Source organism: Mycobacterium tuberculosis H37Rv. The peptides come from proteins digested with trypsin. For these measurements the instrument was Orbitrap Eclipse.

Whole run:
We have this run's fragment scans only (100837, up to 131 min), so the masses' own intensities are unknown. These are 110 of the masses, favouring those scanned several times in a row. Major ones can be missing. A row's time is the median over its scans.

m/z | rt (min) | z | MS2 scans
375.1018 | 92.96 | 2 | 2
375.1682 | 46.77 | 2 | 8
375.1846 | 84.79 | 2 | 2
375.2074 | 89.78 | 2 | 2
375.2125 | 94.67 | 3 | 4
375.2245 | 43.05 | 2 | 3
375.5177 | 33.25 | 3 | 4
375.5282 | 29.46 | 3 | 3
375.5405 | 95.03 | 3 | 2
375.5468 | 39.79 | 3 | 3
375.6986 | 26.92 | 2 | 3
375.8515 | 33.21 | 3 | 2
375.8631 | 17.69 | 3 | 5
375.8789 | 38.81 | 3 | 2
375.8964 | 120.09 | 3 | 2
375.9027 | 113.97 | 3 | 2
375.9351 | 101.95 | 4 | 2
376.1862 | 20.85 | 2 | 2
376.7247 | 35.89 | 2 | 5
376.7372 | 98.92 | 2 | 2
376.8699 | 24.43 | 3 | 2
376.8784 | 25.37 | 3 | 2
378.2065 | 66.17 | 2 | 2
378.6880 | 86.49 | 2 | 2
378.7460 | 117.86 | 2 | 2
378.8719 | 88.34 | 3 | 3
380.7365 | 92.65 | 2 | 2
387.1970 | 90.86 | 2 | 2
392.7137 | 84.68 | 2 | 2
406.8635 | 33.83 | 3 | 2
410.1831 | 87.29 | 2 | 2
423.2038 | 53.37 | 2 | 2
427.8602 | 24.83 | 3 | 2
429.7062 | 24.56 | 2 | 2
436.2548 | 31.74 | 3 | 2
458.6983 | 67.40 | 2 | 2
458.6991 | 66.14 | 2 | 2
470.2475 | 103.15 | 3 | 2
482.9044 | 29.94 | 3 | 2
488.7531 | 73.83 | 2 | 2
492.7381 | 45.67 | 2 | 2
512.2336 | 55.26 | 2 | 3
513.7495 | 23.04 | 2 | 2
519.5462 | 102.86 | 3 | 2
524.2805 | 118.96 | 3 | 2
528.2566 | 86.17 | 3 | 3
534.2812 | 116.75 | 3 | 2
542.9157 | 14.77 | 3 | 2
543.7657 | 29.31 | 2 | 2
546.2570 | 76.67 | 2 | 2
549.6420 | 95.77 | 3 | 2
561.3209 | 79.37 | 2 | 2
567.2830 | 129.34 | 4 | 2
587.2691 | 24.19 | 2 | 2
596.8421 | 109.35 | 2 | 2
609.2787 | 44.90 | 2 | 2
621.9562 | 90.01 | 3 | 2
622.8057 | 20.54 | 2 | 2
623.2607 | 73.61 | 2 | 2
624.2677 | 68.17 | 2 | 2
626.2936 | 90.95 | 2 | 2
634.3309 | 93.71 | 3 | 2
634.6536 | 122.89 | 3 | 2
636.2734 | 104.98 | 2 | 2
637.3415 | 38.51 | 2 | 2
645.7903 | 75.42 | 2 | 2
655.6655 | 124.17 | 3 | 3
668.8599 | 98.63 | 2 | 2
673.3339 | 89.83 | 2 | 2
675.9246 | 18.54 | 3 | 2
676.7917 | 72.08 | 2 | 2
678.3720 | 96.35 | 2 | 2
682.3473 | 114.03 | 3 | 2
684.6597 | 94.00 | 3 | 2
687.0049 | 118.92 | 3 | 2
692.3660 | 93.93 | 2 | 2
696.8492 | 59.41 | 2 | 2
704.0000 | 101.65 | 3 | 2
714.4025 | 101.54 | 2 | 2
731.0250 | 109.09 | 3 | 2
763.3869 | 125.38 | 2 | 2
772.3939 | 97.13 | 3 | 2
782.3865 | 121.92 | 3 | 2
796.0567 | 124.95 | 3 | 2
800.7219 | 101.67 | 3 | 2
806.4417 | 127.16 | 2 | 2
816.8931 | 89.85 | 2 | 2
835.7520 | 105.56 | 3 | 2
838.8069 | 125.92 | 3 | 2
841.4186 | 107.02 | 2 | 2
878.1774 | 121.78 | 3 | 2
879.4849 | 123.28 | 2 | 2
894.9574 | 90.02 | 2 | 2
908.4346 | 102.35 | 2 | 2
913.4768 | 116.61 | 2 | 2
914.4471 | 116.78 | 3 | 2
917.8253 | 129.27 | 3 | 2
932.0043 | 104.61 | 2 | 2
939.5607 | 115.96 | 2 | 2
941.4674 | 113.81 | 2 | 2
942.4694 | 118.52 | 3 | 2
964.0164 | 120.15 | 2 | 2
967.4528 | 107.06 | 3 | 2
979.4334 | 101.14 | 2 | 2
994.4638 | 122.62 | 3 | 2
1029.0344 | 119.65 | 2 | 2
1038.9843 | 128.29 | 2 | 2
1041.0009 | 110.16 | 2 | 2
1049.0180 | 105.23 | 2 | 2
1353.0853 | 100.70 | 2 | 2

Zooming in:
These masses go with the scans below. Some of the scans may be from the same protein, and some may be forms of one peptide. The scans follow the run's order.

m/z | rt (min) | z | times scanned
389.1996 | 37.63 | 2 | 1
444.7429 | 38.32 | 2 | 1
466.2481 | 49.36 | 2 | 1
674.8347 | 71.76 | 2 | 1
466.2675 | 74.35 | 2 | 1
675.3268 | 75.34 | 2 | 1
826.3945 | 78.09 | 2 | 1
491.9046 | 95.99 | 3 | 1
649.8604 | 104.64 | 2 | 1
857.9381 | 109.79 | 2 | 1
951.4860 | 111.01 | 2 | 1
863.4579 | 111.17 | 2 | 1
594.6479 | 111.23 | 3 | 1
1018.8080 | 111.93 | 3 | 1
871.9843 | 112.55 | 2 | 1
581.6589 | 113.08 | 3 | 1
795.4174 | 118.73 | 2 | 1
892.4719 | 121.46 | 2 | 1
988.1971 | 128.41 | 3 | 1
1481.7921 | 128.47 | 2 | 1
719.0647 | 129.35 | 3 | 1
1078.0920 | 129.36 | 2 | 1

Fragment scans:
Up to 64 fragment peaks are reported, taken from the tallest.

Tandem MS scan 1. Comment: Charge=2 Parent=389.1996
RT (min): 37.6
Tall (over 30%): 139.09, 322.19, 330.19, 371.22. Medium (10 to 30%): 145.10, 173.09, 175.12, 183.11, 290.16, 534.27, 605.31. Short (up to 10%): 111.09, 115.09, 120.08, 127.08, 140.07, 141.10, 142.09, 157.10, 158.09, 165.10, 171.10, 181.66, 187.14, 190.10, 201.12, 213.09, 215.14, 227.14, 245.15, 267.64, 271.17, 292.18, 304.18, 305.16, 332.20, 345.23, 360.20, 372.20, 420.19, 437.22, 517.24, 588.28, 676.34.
Ions assigned:
| m/z | ion |
|---|---|
| 175.12 | y1 |
| 322.19 | y2 |
| 437.22 | y3 |
| 534.27 | y4 |
| 267.64 | y4^2 |
| 605.31 | y5 |
| 676.34 | y6 |
| 173.09 | b2 |
| 158.09 | y1-17 |
| 304.18 | y2-18 |
| 305.16 | y2-17 |
| 420.19 | y3-17 |
| 517.24 | y4-17 |
| 588.28 | y5-17 |
| 145.10 | a2 |
| 120.08 | Imm-F |
Interpretation: TAAPDFR
Certainty: secure
Source protein: Aspartate aminotransferase (Rv3722c, O69689)

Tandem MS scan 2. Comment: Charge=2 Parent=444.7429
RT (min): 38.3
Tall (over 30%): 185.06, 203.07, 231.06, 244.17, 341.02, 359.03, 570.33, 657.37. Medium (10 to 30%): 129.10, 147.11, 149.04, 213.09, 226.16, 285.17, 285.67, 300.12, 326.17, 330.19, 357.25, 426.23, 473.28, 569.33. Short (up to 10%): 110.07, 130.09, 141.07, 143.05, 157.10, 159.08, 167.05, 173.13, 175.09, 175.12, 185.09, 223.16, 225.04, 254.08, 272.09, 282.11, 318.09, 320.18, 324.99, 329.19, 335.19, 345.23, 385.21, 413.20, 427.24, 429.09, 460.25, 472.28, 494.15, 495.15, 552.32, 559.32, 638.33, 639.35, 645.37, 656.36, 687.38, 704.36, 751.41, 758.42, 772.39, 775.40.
Ions assigned:
| m/z | ion |
|---|---|
| 175.12 | y1 |
| 704.36 | y6 |
| 775.40 | y7 |
Interpretation: LAESAELR
Certainty: probable
Source protein: HTH cro/C1-type domain-containing protein (Rv2515c, I6XEH5)
Probably mixed in: DDSPDLPK (2+), giving y1 147.11, b2 231.06, y2 244.17, b3 318.09, y3 357.25, y4 472.28, y5 569.33, y6 656.36

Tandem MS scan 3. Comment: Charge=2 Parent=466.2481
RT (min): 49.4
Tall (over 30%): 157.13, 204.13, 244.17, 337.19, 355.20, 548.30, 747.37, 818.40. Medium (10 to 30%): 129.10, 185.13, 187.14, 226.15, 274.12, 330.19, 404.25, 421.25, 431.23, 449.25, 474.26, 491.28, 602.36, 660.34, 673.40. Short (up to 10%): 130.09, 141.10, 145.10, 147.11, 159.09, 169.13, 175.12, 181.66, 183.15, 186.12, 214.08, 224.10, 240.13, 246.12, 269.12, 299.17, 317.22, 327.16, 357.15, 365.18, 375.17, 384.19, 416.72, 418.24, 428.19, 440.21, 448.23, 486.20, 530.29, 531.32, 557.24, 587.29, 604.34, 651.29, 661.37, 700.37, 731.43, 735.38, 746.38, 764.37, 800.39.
Ions assigned:
| m/z | ion |
|---|---|
| 147.11 | y1 |
| 244.17 | y2 |
| 474.26 | y4 |
| 660.34 | y5 |
| 747.37 | y6 |
| 818.40 | y7 |
| 185.13 | b2 |
| 129.10 | y1-18 |
| 130.09 | y1-17 |
| 226.15 | y2-18 |
| 355.20 | y3-18 |
| 365.18 | y6-18^2 |
| 800.39 | y7-18 |
| 157.13 | a2 |
| 357.15 | int. SWT-18 |
| 375.17 | int. SWT |
| 159.09 | Imm-W |
Interpretation: IASWTEPK
Certainty: secure
Source protein: Aspartate aminotransferase (Rv3722c, O69689)

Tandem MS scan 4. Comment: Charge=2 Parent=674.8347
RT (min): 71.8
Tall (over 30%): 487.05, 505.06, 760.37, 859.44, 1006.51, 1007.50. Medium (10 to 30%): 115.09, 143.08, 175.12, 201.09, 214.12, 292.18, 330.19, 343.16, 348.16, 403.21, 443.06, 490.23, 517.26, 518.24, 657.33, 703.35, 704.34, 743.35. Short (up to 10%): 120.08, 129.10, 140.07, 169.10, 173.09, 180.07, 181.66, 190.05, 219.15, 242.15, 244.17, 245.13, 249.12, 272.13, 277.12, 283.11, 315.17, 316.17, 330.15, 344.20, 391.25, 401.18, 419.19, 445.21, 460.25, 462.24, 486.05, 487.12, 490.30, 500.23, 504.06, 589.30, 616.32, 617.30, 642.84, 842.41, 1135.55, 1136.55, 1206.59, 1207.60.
Ions assigned:
| m/z | ion |
|---|---|
| 175.12 | y1 |
| 403.21 | y4 |
| 616.32 | y6 |
| 703.35 | y7 |
| 760.37 | y8 |
| 859.44 | y9 |
| 1006.51 | y10 |
| 1135.55 | y11 |
| 1206.59 | y12 |
| 143.08 | b2 |
| 214.12 | b3 |
| 343.16 | b4 |
| 490.23 | b5 |
| 589.30 | b6 |
| 500.23 | y5-17 |
| 743.35 | y8-17 |
| 842.41 | y9-17 |
| 115.09 | a2 |
| 315.17 | a4 |
| 462.24 | a5 |
| 173.09 | int. AE-28 |
| 201.09 | int. AE |
| 249.12 | int. EF-28 |
| 272.13 | int. AAE |
| 277.12 | int. EF |
| 348.16 | int. AEF |
| 419.19 | int. AAEF |
| 120.08 | Imm-F |
| 1007.50 | y10 13C |
| 1136.55 | y11 13C |
| 1207.60 | y12 13C |
Interpretation: AAAEFVGSVNGGNR
Certainty: secure
Source protein: Putative glutaredoxin Rv3198A (Rv3198A, P9WN17)

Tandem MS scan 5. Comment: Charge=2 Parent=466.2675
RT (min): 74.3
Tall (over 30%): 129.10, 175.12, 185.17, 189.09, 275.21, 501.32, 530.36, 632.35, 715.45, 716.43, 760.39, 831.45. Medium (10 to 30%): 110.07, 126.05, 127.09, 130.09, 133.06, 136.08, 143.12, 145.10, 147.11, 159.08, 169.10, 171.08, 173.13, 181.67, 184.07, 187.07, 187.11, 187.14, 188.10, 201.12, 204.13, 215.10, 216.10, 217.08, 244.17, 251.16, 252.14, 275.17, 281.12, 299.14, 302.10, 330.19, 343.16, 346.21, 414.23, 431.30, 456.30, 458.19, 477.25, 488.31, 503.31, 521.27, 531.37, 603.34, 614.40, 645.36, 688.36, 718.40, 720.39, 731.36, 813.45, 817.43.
Ions assigned: none
Interpretation: unassigned

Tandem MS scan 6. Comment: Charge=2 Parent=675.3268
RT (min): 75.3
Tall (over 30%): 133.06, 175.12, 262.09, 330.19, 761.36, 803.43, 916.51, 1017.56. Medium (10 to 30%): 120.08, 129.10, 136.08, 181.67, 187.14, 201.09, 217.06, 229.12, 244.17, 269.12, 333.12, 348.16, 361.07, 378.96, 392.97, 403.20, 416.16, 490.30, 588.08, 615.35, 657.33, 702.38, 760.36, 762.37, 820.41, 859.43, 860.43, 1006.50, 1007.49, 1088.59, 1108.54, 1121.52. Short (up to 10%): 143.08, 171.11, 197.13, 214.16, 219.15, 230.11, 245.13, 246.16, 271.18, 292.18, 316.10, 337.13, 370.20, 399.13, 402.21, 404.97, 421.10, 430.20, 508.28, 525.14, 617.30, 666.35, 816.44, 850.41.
Compared with scan 4, this peptide measures about 0.98 Da heavier. The peaks in common include scan 4's b2, y1 and y4. Moved by the same mass: that scan's y6 to 617.30, y8 to 761.36, y9 to 860.43, y10 to 1007.49.
Ions assigned:
| m/z | ion |
|---|---|
| 175.12 | y1 |
| 403.20 | y4 |
| 617.30 | y6 |
| 761.36 | y8 |
| 860.43 | y9 |
| 1007.49 | y10 |
| 143.08 | b2 |
| 120.08 | Imm-F |
Interpretation: AAAEFVGSVN[+0.9840]GGNR
Certainty: probable
Source protein: Putative glutaredoxin Rv3198A (Rv3198A, P9WN17)

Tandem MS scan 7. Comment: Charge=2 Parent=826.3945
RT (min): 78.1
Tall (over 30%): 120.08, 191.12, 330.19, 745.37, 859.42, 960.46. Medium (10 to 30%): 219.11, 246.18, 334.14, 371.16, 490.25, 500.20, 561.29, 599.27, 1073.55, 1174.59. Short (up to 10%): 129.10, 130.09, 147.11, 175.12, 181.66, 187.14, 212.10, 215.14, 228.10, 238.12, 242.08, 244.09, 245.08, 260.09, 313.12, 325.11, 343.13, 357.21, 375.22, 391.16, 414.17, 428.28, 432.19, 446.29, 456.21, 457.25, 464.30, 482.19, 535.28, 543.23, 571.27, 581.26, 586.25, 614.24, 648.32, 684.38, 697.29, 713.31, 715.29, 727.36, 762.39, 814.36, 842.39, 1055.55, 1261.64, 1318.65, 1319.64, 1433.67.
Ions assigned:
| m/z | ion |
|---|---|
| 147.11 | y1 |
| 246.18 | y2 |
| 375.22 | y3 |
| 490.25 | y4 |
| 561.29 | y5 |
| 648.32 | y6 |
| 745.37 | y7 |
| 859.42 | y8 |
| 960.46 | y9 |
| 1073.55 | y10 |
| 1174.59 | y11 |
| 1261.64 | y12 |
| 1318.65 | y13 |
| 1433.67 | y14 |
| 219.11 | b2 |
| 334.14 | b3 |
| 391.16 | b4 |
| 129.10 | y1-18 |
| 130.09 | y1-17 |
| 357.21 | y3-18 |
| 727.36 | y7-18 |
| 842.39 | y8-17 |
| 1055.55 | y10-18 |
| 191.12 | a2 |
| 187.14 | int. TL-28 |
| 212.10 | int. NP |
| 215.14 | int. TL |
| 242.08 | int. DGS-18 |
| 244.09 | int. ADG |
| 245.08 | int. DE |
| 260.09 | int. DGS |
| 371.16 | int. PSAD |
| 500.20 | int. PSADE |
| 599.27 | int. PSADEV |
| 120.08 | Imm-F |
Interpretation: FADGSTLTNPSADEVK
Certainty: secure
Source protein: Putative glutaredoxin Rv3198A (Rv3198A, P9WN17)

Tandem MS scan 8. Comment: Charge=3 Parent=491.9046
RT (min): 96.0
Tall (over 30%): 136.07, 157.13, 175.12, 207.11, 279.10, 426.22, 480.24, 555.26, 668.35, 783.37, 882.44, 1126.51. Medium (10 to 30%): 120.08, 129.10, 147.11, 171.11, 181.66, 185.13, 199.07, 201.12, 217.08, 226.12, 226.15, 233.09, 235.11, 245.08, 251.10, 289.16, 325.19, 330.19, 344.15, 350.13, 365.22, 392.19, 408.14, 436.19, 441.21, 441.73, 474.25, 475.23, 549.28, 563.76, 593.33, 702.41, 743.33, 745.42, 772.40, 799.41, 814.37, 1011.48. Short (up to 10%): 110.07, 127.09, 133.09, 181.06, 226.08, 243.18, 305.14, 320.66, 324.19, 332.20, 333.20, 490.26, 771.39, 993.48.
Ions assigned:
| m/z | ion |
|---|---|
| 175.12 | y1 |
| 289.16 | y2 |
| 426.22 | y3 |
| 555.26 | y4 |
| 668.35 | y5 |
| 783.37 | y6 |
| 392.19 | y6^2 |
| 882.44 | y7 |
| 441.73 | y7^2 |
| 1011.48 | y8 |
| 1126.51 | y9 |
| 563.76 | y9^2 |
| 185.13 | b2 |
| 993.48 | y8-18 |
| 157.13 | a2 |
| 207.11 | int. AY-28 |
| 217.08 | int. DE-28 |
| 235.11 | int. AY |
| 245.08 | int. DE |
| 251.10 | int. YD-28 |
| 279.10 | int. YD |
| 344.15 | int. DEV |
| 350.13 | int. AYD |
| 408.14 | int. YDE |
| 110.07 | Imm-H |
| 136.07 | Imm-Y |
Interpretation: IAYDEVDIEHNR
Certainty: secure
Source protein: Putative glutaredoxin Rv3198A (Rv3198A, P9WN17)
Probably mixed in: EGRPSTDAILTC[+57.0215]R (3+), giving y3 436.19, y4 549.28, b7 743.33, b8 814.37

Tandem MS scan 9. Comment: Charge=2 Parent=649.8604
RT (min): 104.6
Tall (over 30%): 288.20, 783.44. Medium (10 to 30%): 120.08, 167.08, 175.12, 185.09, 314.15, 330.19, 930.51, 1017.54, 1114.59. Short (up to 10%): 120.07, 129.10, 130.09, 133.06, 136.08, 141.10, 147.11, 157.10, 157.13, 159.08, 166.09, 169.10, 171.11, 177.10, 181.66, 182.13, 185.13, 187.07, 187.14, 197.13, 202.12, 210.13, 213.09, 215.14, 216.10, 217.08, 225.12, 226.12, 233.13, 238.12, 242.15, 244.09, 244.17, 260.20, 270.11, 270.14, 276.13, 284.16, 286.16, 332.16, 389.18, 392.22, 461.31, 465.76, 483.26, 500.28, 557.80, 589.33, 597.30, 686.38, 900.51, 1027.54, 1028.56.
Ions assigned:
| m/z | ion |
|---|---|
| 175.12 | y1 |
| 288.20 | y2 |
| 500.28 | y4 |
| 686.38 | y6 |
| 783.44 | y7 |
| 392.22 | y7^2 |
| 930.51 | y8 |
| 465.76 | y8^2 |
| 1017.54 | y9 |
| 1114.59 | y10 |
| 557.80 | y10^2 |
| 185.13 | b2 |
| 483.26 | y4-17 |
| 157.13 | a2 |
| 141.10 | int. AP-28 |
| 157.10 | int. PS-28 |
| 167.08 | int. PS-18 |
| 169.10 | int. AP |
| 185.09 | int. PS |
| 197.13 | int. VP |
| 213.09 | int. PD |
| 284.16 | int. PSV |
| 314.15 | int. PSF-18 |
| 332.16 | int. PSF |
| 120.08 | Imm-F |
Interpretation: IAPSFPSVPDLR
Certainty: secure
Source protein: Aspartate aminotransferase (Rv3722c, O69689)

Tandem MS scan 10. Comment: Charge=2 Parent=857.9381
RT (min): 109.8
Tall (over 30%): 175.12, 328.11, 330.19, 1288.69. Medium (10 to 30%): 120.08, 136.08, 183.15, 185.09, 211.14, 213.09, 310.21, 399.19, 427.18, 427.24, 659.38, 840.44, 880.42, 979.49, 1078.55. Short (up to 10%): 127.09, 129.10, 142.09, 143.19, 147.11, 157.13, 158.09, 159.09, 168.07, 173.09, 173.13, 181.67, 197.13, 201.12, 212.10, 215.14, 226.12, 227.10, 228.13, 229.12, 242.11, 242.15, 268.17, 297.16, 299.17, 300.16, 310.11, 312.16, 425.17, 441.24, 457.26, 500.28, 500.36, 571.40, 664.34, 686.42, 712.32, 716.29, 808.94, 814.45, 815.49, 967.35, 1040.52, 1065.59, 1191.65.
Ions assigned:
| m/z | ion |
|---|---|
| 175.12 | y1 |
| 664.34 | y5 |
| 880.42 | y7 |
| 979.49 | y8 |
| 1078.55 | y9 |
| 1191.65 | y10 |
| 1288.69 | y11 |
| 213.09 | b2 |
| 328.11 | b3 |
| 427.18 | b4 |
| 158.09 | y1-17 |
| 310.11 | b3-18 |
| 185.09 | a2 |
| 399.19 | a4 |
| 183.15 | int. PL-28 |
| 197.13 | int. VP |
| 201.12 | int. EV-28 |
| 211.14 | int. PL |
| 229.12 | int. EV |
| 310.21 | int. VPL |
| 312.16 | int. PDV |
| 120.08 | Imm-F |
Interpretation: DPDVPLVVSEVNFER
Certainty: secure
Source protein: Aspartate-semialdehyde dehydrogenase (asd, P9WNX5)

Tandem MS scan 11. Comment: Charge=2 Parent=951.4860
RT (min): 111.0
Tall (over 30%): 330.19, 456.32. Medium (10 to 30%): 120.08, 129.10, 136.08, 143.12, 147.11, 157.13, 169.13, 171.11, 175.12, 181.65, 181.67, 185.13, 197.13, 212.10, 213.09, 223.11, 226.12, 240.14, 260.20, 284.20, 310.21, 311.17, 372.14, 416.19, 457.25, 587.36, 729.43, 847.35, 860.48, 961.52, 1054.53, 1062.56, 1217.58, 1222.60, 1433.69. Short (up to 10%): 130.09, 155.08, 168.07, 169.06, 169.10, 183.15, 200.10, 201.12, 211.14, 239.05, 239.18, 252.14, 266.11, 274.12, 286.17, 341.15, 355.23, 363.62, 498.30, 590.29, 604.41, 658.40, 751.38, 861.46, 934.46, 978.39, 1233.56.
Ions assigned:
| m/z | ion |
|---|---|
| 147.11 | y1 |
| 260.20 | y2 |
| 456.32 | y4 |
| 587.36 | y5 |
| 658.40 | y6 |
| 729.43 | y7 |
| 860.48 | y8 |
| 961.52 | y9 |
| 1062.56 | y10 |
| 1222.60 | y11 |
| 1433.69 | y13 |
| 171.11 | b2 |
| 284.20 | b3 |
| 355.23 | b4 |
| 129.10 | y1-18 |
| 130.09 | y1-17 |
| 143.12 | a2 |
| 274.12 | int. MAA |
| 310.21 | int. PVL |
| 372.14 | int. PNC[+57.0215] |
Interpretation: GIIANPNC[+57.0215]TTMAAMPVLK
Certainty: secure
Source protein: Aspartate-semialdehyde dehydrogenase (asd, P9WNX5)

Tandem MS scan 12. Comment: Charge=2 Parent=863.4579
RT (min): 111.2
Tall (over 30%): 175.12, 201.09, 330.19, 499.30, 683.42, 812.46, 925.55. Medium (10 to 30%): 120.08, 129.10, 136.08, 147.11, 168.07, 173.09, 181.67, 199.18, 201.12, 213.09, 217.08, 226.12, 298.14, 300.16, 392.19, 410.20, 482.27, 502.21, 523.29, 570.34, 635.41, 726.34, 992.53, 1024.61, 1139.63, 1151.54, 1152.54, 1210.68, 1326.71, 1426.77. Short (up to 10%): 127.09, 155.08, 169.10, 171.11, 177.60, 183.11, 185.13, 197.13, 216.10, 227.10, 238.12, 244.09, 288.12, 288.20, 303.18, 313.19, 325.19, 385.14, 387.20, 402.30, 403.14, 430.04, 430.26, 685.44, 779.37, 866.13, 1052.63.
Ions assigned:
| m/z | ion |
|---|---|
| 175.12 | y1 |
| 499.30 | y5 |
| 570.34 | y6 |
| 683.42 | y7 |
| 812.46 | y8 |
| 925.55 | y9 |
| 1024.61 | y10 |
| 1139.63 | y11 |
| 1210.68 | y12 |
| 1426.77 | y14 |
| 201.09 | b2 |
| 300.16 | b3 |
| 482.27 | y5-17 |
| 173.09 | a2 |
| 127.09 | int. PG-28 |
| 155.08 | int. PG |
| 169.10 | int. AP |
| 171.11 | int. GL |
| 183.11 | int. VT-18 |
| 185.13 | int. LA |
| 201.12 | int. VT |
| 217.08 | int. TD |
| 226.12 | int. APG |
| 288.12 | int. TDA |
| 403.14 | int. TDAD |
Interpretation: AEVTDADVLELAPGLGR
Certainty: secure
Source protein: Possible methyltransferase (Methylase) (Rv2622, I6XES4)

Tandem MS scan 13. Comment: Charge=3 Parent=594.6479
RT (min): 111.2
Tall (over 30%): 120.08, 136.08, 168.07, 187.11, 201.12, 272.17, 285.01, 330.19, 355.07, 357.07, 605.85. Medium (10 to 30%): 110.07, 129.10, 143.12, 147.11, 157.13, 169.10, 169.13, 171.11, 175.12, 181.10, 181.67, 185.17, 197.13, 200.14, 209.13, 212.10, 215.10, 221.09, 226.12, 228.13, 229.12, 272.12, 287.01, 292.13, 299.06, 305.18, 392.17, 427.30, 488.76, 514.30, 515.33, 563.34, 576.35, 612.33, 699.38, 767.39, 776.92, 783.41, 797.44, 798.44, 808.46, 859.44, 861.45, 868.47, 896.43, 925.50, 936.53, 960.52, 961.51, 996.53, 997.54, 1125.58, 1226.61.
Ions assigned:
| m/z | ion |
|---|---|
| 147.11 | y1 |
| 563.34 | y4 |
| 797.44 | y6 |
| 868.47 | y7 |
| 925.50 | y8 |
| 996.53 | y9 |
| 1125.58 | y10 |
| 1226.61 | y11 |
| 215.10 | b2 |
| 272.12 | b3 |
| 129.10 | y1-18 |
| 767.39 | b8-18 |
| 187.11 | a2 |
| 120.08 | Imm-F |
| 136.08 | Imm-Y |
| 798.44 | y6 13C |
Interpretation: DVGIAVTEAGASFPYRK via the M+1 peak
Certainty: secure
Source protein: Aspartate aminotransferase (Rv3722c, O69689)

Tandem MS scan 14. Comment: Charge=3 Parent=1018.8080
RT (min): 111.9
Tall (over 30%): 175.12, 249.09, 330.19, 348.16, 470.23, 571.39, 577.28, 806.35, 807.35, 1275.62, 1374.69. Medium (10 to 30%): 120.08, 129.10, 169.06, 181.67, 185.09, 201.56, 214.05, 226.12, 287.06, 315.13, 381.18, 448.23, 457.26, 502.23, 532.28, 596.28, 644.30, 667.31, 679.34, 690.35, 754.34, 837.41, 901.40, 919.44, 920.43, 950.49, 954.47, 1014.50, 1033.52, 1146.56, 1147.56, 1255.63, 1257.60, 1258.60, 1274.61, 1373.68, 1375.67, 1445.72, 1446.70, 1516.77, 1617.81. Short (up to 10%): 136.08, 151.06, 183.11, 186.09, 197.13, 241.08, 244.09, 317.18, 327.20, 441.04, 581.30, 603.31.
Ions assigned:
| m/z | ion |
|---|---|
| 381.18 | y3 |
| 596.28 | y6 |
| 667.31 | y7 |
| 754.34 | y8 |
| 901.40 | y9 |
| 1014.50 | y10 |
| 186.09 | b2 |
| 315.13 | b3 |
| 129.10 | y1-18 |
| 690.35 | y8-64 |
| 837.41 | y9-64 |
| 950.49 | y10-64 |
| 169.06 | b2-17 |
| 120.08 | Imm-F |
Interpretation: GQEIEVEDAETADPSGLDIALFSAGSAM[+15.9949]SK
Certainty: probable
Source protein: Aspartate-semialdehyde dehydrogenase (asd, P9WNX5)
Probably mixed in: TM[+15.9949]VATAAVQNLLGGDEAMAR (2+), giving y1 175.12, b2 249.09, b3 348.16, y4 448.23, y5 577.28, y8 806.35, y9 919.44, y11 1146.56, y13 1373.68

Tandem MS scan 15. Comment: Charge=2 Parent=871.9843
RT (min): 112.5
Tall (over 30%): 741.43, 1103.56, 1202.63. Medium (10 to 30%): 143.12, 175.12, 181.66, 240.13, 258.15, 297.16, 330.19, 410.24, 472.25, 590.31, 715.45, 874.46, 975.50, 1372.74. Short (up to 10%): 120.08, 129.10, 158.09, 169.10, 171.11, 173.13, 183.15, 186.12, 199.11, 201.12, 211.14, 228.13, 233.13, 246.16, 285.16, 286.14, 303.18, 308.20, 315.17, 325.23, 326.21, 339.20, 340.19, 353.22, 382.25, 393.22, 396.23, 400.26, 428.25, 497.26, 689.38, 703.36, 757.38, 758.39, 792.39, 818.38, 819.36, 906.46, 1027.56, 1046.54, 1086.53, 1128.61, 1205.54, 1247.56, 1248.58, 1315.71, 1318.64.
Ions assigned:
| m/z | ion |
|---|---|
| 175.12 | y1 |
| 590.31 | y5 |
| 689.38 | y6 |
| 874.46 | y8 |
| 975.50 | y9 |
| 1046.54 | y10 |
| 1103.56 | y11 |
| 1202.63 | y12 |
| 1315.71 | y13 |
| 1372.74 | y14 |
| 171.11 | b2 |
| 258.15 | b3 |
| 428.25 | b5 |
| 158.09 | y1-17 |
| 1086.53 | y11-17 |
| 240.13 | b3-18 |
| 353.22 | b4-18 |
| 410.24 | b5-18 |
| 143.12 | a2 |
| 400.26 | a5 |
| 173.13 | int. LS-28 |
| 201.12 | int. LS |
| 228.13 | int. QV |
| 285.16 | int. GQV |
Interpretation: GLSIGIVGATGQVGQVMR
Certainty: secure
Source protein: Aspartate-semialdehyde dehydrogenase (asd, P9WNX5)

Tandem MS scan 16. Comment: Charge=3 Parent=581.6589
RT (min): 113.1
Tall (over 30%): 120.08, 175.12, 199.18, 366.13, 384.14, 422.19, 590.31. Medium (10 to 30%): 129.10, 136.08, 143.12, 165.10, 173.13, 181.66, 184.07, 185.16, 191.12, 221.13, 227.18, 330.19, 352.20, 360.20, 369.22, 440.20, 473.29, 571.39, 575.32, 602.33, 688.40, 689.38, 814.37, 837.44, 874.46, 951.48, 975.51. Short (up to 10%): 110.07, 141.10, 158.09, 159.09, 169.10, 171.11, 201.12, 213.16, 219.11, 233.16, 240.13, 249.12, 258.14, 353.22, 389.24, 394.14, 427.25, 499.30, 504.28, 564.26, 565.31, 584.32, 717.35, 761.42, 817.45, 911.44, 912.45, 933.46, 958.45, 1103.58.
Same neutral mass as scan 15, in a different charge state. Recurring here: that scan's b2, b3, y1, y5, y6, y8, y9 and y11.
Ions assigned:
| m/z | ion |
|---|---|
| 175.12 | y1 |
| 590.31 | y5 |
| 689.38 | y6 |
| 817.45 | y7 |
| 874.46 | y8 |
| 975.51 | y9 |
| 1103.58 | y11 |
| 171.11 | b2 |
| 258.14 | b3 |
| 158.09 | y1-17 |
| 240.13 | b3-18 |
| 353.22 | b4-18 |
| 143.12 | a2 |
Interpretation: GLSIGIVGATGQVGQVMR
Certainty: secure
Source protein: Aspartate-semialdehyde dehydrogenase (asd, P9WNX5)

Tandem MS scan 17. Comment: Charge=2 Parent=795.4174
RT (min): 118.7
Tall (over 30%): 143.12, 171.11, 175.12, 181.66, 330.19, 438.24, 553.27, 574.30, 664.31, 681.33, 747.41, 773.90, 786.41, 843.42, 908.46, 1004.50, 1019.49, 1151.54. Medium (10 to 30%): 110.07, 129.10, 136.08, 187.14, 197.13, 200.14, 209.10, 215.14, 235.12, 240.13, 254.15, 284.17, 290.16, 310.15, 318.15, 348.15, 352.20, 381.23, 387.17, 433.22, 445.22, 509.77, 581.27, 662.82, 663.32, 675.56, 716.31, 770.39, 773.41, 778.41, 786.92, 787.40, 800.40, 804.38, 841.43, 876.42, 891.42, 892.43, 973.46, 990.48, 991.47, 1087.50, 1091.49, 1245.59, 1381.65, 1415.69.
Ions assigned:
| m/z | ion |
|---|---|
| 175.12 | y1 |
| 747.41 | y7 |
| 509.77 | y9^2 |
| 574.30 | y10^2 |
| 215.14 | b2 |
| 843.42 | b7 |
| 990.48 | b8 |
| 1245.59 | b11 |
| 1415.69 | b13 |
| 197.13 | b2-18 |
| 973.46 | b8-17 |
| 187.14 | a2 |
| 786.41 | parent-18^2 |
Interpretation: TLLDERDFPASAVR
Certainty: secure
Source protein: Aspartate-semialdehyde dehydrogenase (asd, P9WNX5)
Probably mixed in: GLM[+15.9949]TTIHAYTQDQNLQDGPHK (3+), giving b2 171.11, b3 318.15, y4 438.24, y5 553.27, y6 681.33, b7 770.39, y8 908.46, y10 1151.54

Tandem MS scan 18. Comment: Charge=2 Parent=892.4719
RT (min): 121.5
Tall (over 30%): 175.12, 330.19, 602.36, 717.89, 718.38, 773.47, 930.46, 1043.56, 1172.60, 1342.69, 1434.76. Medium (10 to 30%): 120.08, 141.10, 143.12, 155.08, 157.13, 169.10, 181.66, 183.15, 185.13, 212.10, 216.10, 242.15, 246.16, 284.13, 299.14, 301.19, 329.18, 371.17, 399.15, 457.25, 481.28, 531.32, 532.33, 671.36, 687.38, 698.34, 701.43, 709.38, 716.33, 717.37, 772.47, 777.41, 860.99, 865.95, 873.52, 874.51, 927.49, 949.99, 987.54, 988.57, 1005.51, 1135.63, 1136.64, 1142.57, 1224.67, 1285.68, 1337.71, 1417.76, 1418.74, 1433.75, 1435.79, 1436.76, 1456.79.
Ions assigned:
| m/z | ion |
|---|---|
| 175.12 | y1 |
| 246.16 | y2 |
| 687.38 | y7 |
| 930.46 | y10 |
| 1043.56 | y11 |
| 1172.60 | y12 |
| 1285.68 | y13 |
| 1342.69 | y14 |
| 216.10 | b3 |
| 329.18 | b4 |
| 481.28 | b6-18 |
| 301.19 | a4 |
| 242.15 | int. AGI |
Interpretation: SAGILGIELGADAGAEIAR
Certainty: probable
Source protein: Holliday junction branch migration complex subunit RuvB (ruvB, P9WGW1)

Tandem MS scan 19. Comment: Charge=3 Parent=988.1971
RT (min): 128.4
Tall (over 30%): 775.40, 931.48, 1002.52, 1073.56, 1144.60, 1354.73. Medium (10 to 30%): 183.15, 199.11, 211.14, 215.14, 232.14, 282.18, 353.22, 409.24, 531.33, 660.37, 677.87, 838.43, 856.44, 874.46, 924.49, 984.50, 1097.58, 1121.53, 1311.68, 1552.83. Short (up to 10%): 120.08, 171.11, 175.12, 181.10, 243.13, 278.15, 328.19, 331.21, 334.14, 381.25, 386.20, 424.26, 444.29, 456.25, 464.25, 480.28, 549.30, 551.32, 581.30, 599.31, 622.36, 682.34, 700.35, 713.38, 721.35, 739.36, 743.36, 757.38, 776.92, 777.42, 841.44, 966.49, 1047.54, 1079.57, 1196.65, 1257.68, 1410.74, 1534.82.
Ions assigned:
| m/z | ion |
|---|---|
| 175.12 | y1 |
| 232.14 | y2 |
| 331.21 | y3 |
| 444.29 | y4 |
| 531.33 | y5 |
| 660.37 | y6 |
| 775.40 | y7 |
| 874.46 | y8 |
| 931.48 | y9 |
| 1002.52 | y10 |
| 1073.56 | y11 |
| 1144.60 | y12 |
| 1257.68 | y13 |
| 1354.73 | y14 |
| 677.87 | y14^2 |
| 1552.83 | y16 |
| 776.92 | y16^2 |
| 243.13 | b2 |
| 599.31 | b6 |
| 700.35 | b7 |
| 757.38 | b8 |
| 856.44 | b9 |
| 984.50 | b10 |
| 1097.58 | b11 |
| 1196.65 | b12 |
| 1311.68 | b13 |
| 1410.74 | b14 |
| 1534.82 | y16-18 |
| 924.49 | y19-18^2 |
| 581.30 | b6-18 |
| 682.34 | b7-18 |
| 739.36 | b8-18 |
| 838.43 | b9-18 |
| 966.49 | b10-18 |
| 1079.57 | b11-18 |
| 215.14 | a2 |
| 171.11 | int. PT-28 |
| 181.10 | int. PT-18 |
| 183.15 | int. PL-28 |
| 199.11 | int. PT |
| 211.14 | int. PL |
| 282.18 | int. PLA |
| 328.19 | int. LVD |
| 353.22 | int. PLAA |
| 386.20 | int. TGVQ |
| 409.24 | int. PTPL |
| 424.26 | int. PLAAA |
| 456.25 | int. QLVD |
| 480.28 | int. PTPLA |
| 551.32 | int. PTPLAA |
| 777.42 | y16^2 13C |
Interpretation: ELLDGATGVQLVDVPTPLAAAGVDESLVGR
Certainty: secure
Source protein: Aspartate-semialdehyde dehydrogenase (asd, P9WNX5)

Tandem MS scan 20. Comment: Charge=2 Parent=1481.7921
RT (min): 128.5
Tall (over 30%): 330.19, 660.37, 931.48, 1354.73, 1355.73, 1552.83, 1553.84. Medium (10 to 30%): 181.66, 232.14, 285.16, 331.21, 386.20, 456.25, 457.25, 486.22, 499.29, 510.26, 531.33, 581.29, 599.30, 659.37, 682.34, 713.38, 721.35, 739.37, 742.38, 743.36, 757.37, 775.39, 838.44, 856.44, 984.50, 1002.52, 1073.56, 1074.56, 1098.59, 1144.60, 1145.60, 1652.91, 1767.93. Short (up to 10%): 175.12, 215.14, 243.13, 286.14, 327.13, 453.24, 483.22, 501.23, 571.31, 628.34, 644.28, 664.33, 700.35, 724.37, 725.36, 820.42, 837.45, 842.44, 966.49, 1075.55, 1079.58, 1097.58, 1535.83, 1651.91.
Same neutral mass as scan 19, in a different charge state and at about the same time. The peaks in common include scan 19's y6, y7, y9, y10, y11, y12, y14 and y16.
Ions assigned:
| m/z | ion |
|---|---|
| 175.12 | y1 |
| 232.14 | y2 |
| 331.21 | y3 |
| 531.33 | y5 |
| 660.37 | y6 |
| 775.39 | y7 |
| 931.48 | y9 |
| 1002.52 | y10 |
| 1073.56 | y11 |
| 1144.60 | y12 |
| 1354.73 | y14 |
| 1552.83 | y16 |
| 1651.91 | y17 |
| 243.13 | b2 |
| 599.30 | b6 |
| 700.35 | b7 |
| 757.37 | b8 |
| 856.44 | b9 |
| 984.50 | b10 |
| 1097.58 | b11 |
| 453.24 | b4-18 |
| 510.26 | b5-18 |
| 581.29 | b6-18 |
| 682.34 | b7-18 |
| 739.37 | b8-18 |
| 838.44 | b9-18 |
| 966.49 | b10-18 |
| 1079.58 | b11-18 |
| 215.14 | a2 |
| 571.31 | a6 |
| 285.16 | int. GVQ |
| 286.14 | int. LDG |
| 386.20 | int. TGVQ |
| 456.25 | int. QLVD |
| 1145.60 | y12 13C |
| 1355.73 | y14 13C |
| 1553.84 | y16 13C |
| 1652.91 | y17 13C |
Interpretation: ELLDGATGVQLVDVPTPLAAAGVDESLVGR
Certainty: secure
Source protein: Aspartate-semialdehyde dehydrogenase (asd, P9WNX5)

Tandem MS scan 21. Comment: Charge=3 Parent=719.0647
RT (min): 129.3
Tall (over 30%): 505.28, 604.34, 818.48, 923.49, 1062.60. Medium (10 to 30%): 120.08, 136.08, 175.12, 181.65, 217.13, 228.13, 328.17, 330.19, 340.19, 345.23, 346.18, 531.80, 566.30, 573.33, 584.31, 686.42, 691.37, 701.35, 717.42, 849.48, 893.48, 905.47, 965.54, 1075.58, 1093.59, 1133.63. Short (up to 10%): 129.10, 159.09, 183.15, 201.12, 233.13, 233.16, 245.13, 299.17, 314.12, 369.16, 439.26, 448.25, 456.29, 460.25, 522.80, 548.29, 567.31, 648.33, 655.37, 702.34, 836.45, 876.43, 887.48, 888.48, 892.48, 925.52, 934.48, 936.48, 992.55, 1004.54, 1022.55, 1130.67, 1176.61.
Ions assigned:
| m/z | ion |
|---|---|
| 175.12 | y1 |
| 448.25 | y4 |
| 505.28 | y5 |
| 604.34 | y6 |
| 717.42 | y7 |
| 818.48 | y8 |
| 965.54 | y9 |
| 1062.60 | y10 |
| 531.80 | y10^2 |
| 1133.63 | y11 |
| 567.31 | y11^2 |
| 584.31 | b7 |
| 923.49 | b10 |
| 1022.55 | b11 |
| 1093.59 | b12 |
| 522.80 | y10-18^2 |
| 992.55 | y20-17^2 |
| 566.30 | b7-18 |
| 905.47 | b10-18 |
| 1004.54 | b11-18 |
| 1075.58 | b12-18 |
| 201.12 | int. SI |
| 217.13 | int. PF-28 |
| 228.13 | int. VGA |
| 245.13 | int. PF |
| 328.17 | int. PFT-18 |
| 340.19 | int. PLE |
| 346.18 | int. PFT |
| 439.26 | int. PLEV |
| 120.08 | Imm-F |
Interpretation: GPGATSIPLEVAPFTLVGATTR
Certainty: secure
Source protein: Holliday junction branch migration complex subunit RuvB (ruvB, P9WGW1)

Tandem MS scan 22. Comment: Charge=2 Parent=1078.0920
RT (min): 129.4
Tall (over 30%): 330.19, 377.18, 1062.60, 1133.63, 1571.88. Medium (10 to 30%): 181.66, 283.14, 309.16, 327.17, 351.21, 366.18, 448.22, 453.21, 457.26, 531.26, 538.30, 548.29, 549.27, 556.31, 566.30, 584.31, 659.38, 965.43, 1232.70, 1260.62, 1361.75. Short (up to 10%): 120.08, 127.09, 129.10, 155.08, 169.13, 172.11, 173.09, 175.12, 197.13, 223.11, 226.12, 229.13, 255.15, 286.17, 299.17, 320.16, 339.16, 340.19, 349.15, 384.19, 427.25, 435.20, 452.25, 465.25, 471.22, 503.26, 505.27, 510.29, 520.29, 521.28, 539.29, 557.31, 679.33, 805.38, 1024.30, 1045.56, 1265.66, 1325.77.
Same neutral mass as scan 21, at another charge and at about the same time. The peaks in common include scan 21's b7, y1, y5, y10 and y11.
Ions assigned:
| m/z | ion |
|---|---|
| 175.12 | y1 |
| 505.27 | y5 |
| 1062.60 | y10 |
| 1133.63 | y11 |
| 1232.70 | y12 |
| 1361.75 | y13 |
| 1571.88 | y15 |
| 155.08 | b2 |
| 283.14 | b4 |
| 384.19 | b5 |
| 471.22 | b6 |
| 584.31 | b7 |
| 366.18 | b5-18 |
| 453.21 | b6-18 |
| 566.30 | b7-18 |
| 127.09 | a2 |
| 255.15 | a4 |
| 556.31 | a7 |
| 173.09 | int. AT |
| 226.12 | int. PGA |
| 327.17 | int. PGAT |
| 340.19 | int. PLE |
| 510.29 | int. PLEVA |
| 120.08 | Imm-F |
Interpretation: GPGATSIPLEVAPFTLVGATTR
Certainty: secure
Source protein: Holliday junction branch migration complex subunit RuvB (ruvB, P9WGW1)

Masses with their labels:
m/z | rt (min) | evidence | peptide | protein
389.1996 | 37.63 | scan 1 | TAAPDFR | Rv3722c
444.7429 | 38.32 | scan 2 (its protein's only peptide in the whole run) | LAESAELR | HTH cro/C1-type domain-containing protein (I6XEH5) (rests on one peptide)
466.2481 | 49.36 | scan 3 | IASWTEPK | Rv3722c
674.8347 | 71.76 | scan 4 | AAAEFVGSVNGGNR | Rv3198A
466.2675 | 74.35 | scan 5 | no label | -
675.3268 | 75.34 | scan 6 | AAAEFVGSVN[+0.9840]GGNR | Rv3198A
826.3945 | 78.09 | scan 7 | FADGSTLTNPSADEVK | Rv3198A
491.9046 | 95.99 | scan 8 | IAYDEVDIEHNR | Rv3198A
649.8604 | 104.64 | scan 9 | IAPSFPSVPDLR | Rv3722c
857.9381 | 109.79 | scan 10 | DPDVPLVVSEVNFER | asd
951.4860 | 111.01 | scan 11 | GIIANPNC[+57.0215]TTMAAMPVLK | asd
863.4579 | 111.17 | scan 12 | AEVTDADVLELAPGLGR | Possible methyltransferase (Methylase) (I6XES4)
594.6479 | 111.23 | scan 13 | DVGIAVTEAGASFPYRK via the M+1 peak | Rv3722c
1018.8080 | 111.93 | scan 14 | GQEIEVEDAETADPSGLDIALFSAGSAM[+15.9949]SK | asd
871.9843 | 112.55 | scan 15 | GLSIGIVGATGQVGQVMR | asd
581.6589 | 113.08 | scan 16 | GLSIGIVGATGQVGQVMR | asd
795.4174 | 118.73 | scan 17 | TLLDERDFPASAVR | asd
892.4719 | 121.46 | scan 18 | SAGILGIELGADAGAEIAR | ruvB
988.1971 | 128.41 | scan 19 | ELLDGATGVQLVDVPTPLAAAGVDESLVGR | asd
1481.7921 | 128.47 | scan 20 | ELLDGATGVQLVDVPTPLAAAGVDESLVGR | asd
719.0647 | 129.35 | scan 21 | GPGATSIPLEVAPFTLVGATTR | ruvB
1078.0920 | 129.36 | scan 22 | GPGATSIPLEVAPFTLVGATTR | ruvB

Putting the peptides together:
- Scans 1, 3, 9 and 13: 4 peptides of Aspartate aminotransferase (Rv3722c, O69689). These scans cover residues 208-214, 338-345, 368-384 and 393-404 of its 435 residues.
- Scans 4, 6, 7 and 8: 3 peptides of Putative glutaredoxin Rv3198A (Rv3198A, P9WN17). These scans cover residues 29-54 and 61-76 of its 84 residues.
- Scans 10, 11, 14, 15, 16, 17, 19 and 20: 6 peptides of Aspartate-semialdehyde dehydrogenase (asd, P9WNX5). These scans cover residues 2-33, 49-78, 101-115, 123-140 and 275-304 of its 345 residues.
- Scans 18, 21 and 22: 2 peptides of Holliday junction branch migration complex subunit RuvB (ruvB, P9WGW1). These scans cover residues 143-164 and 197-215 of its 344 residues.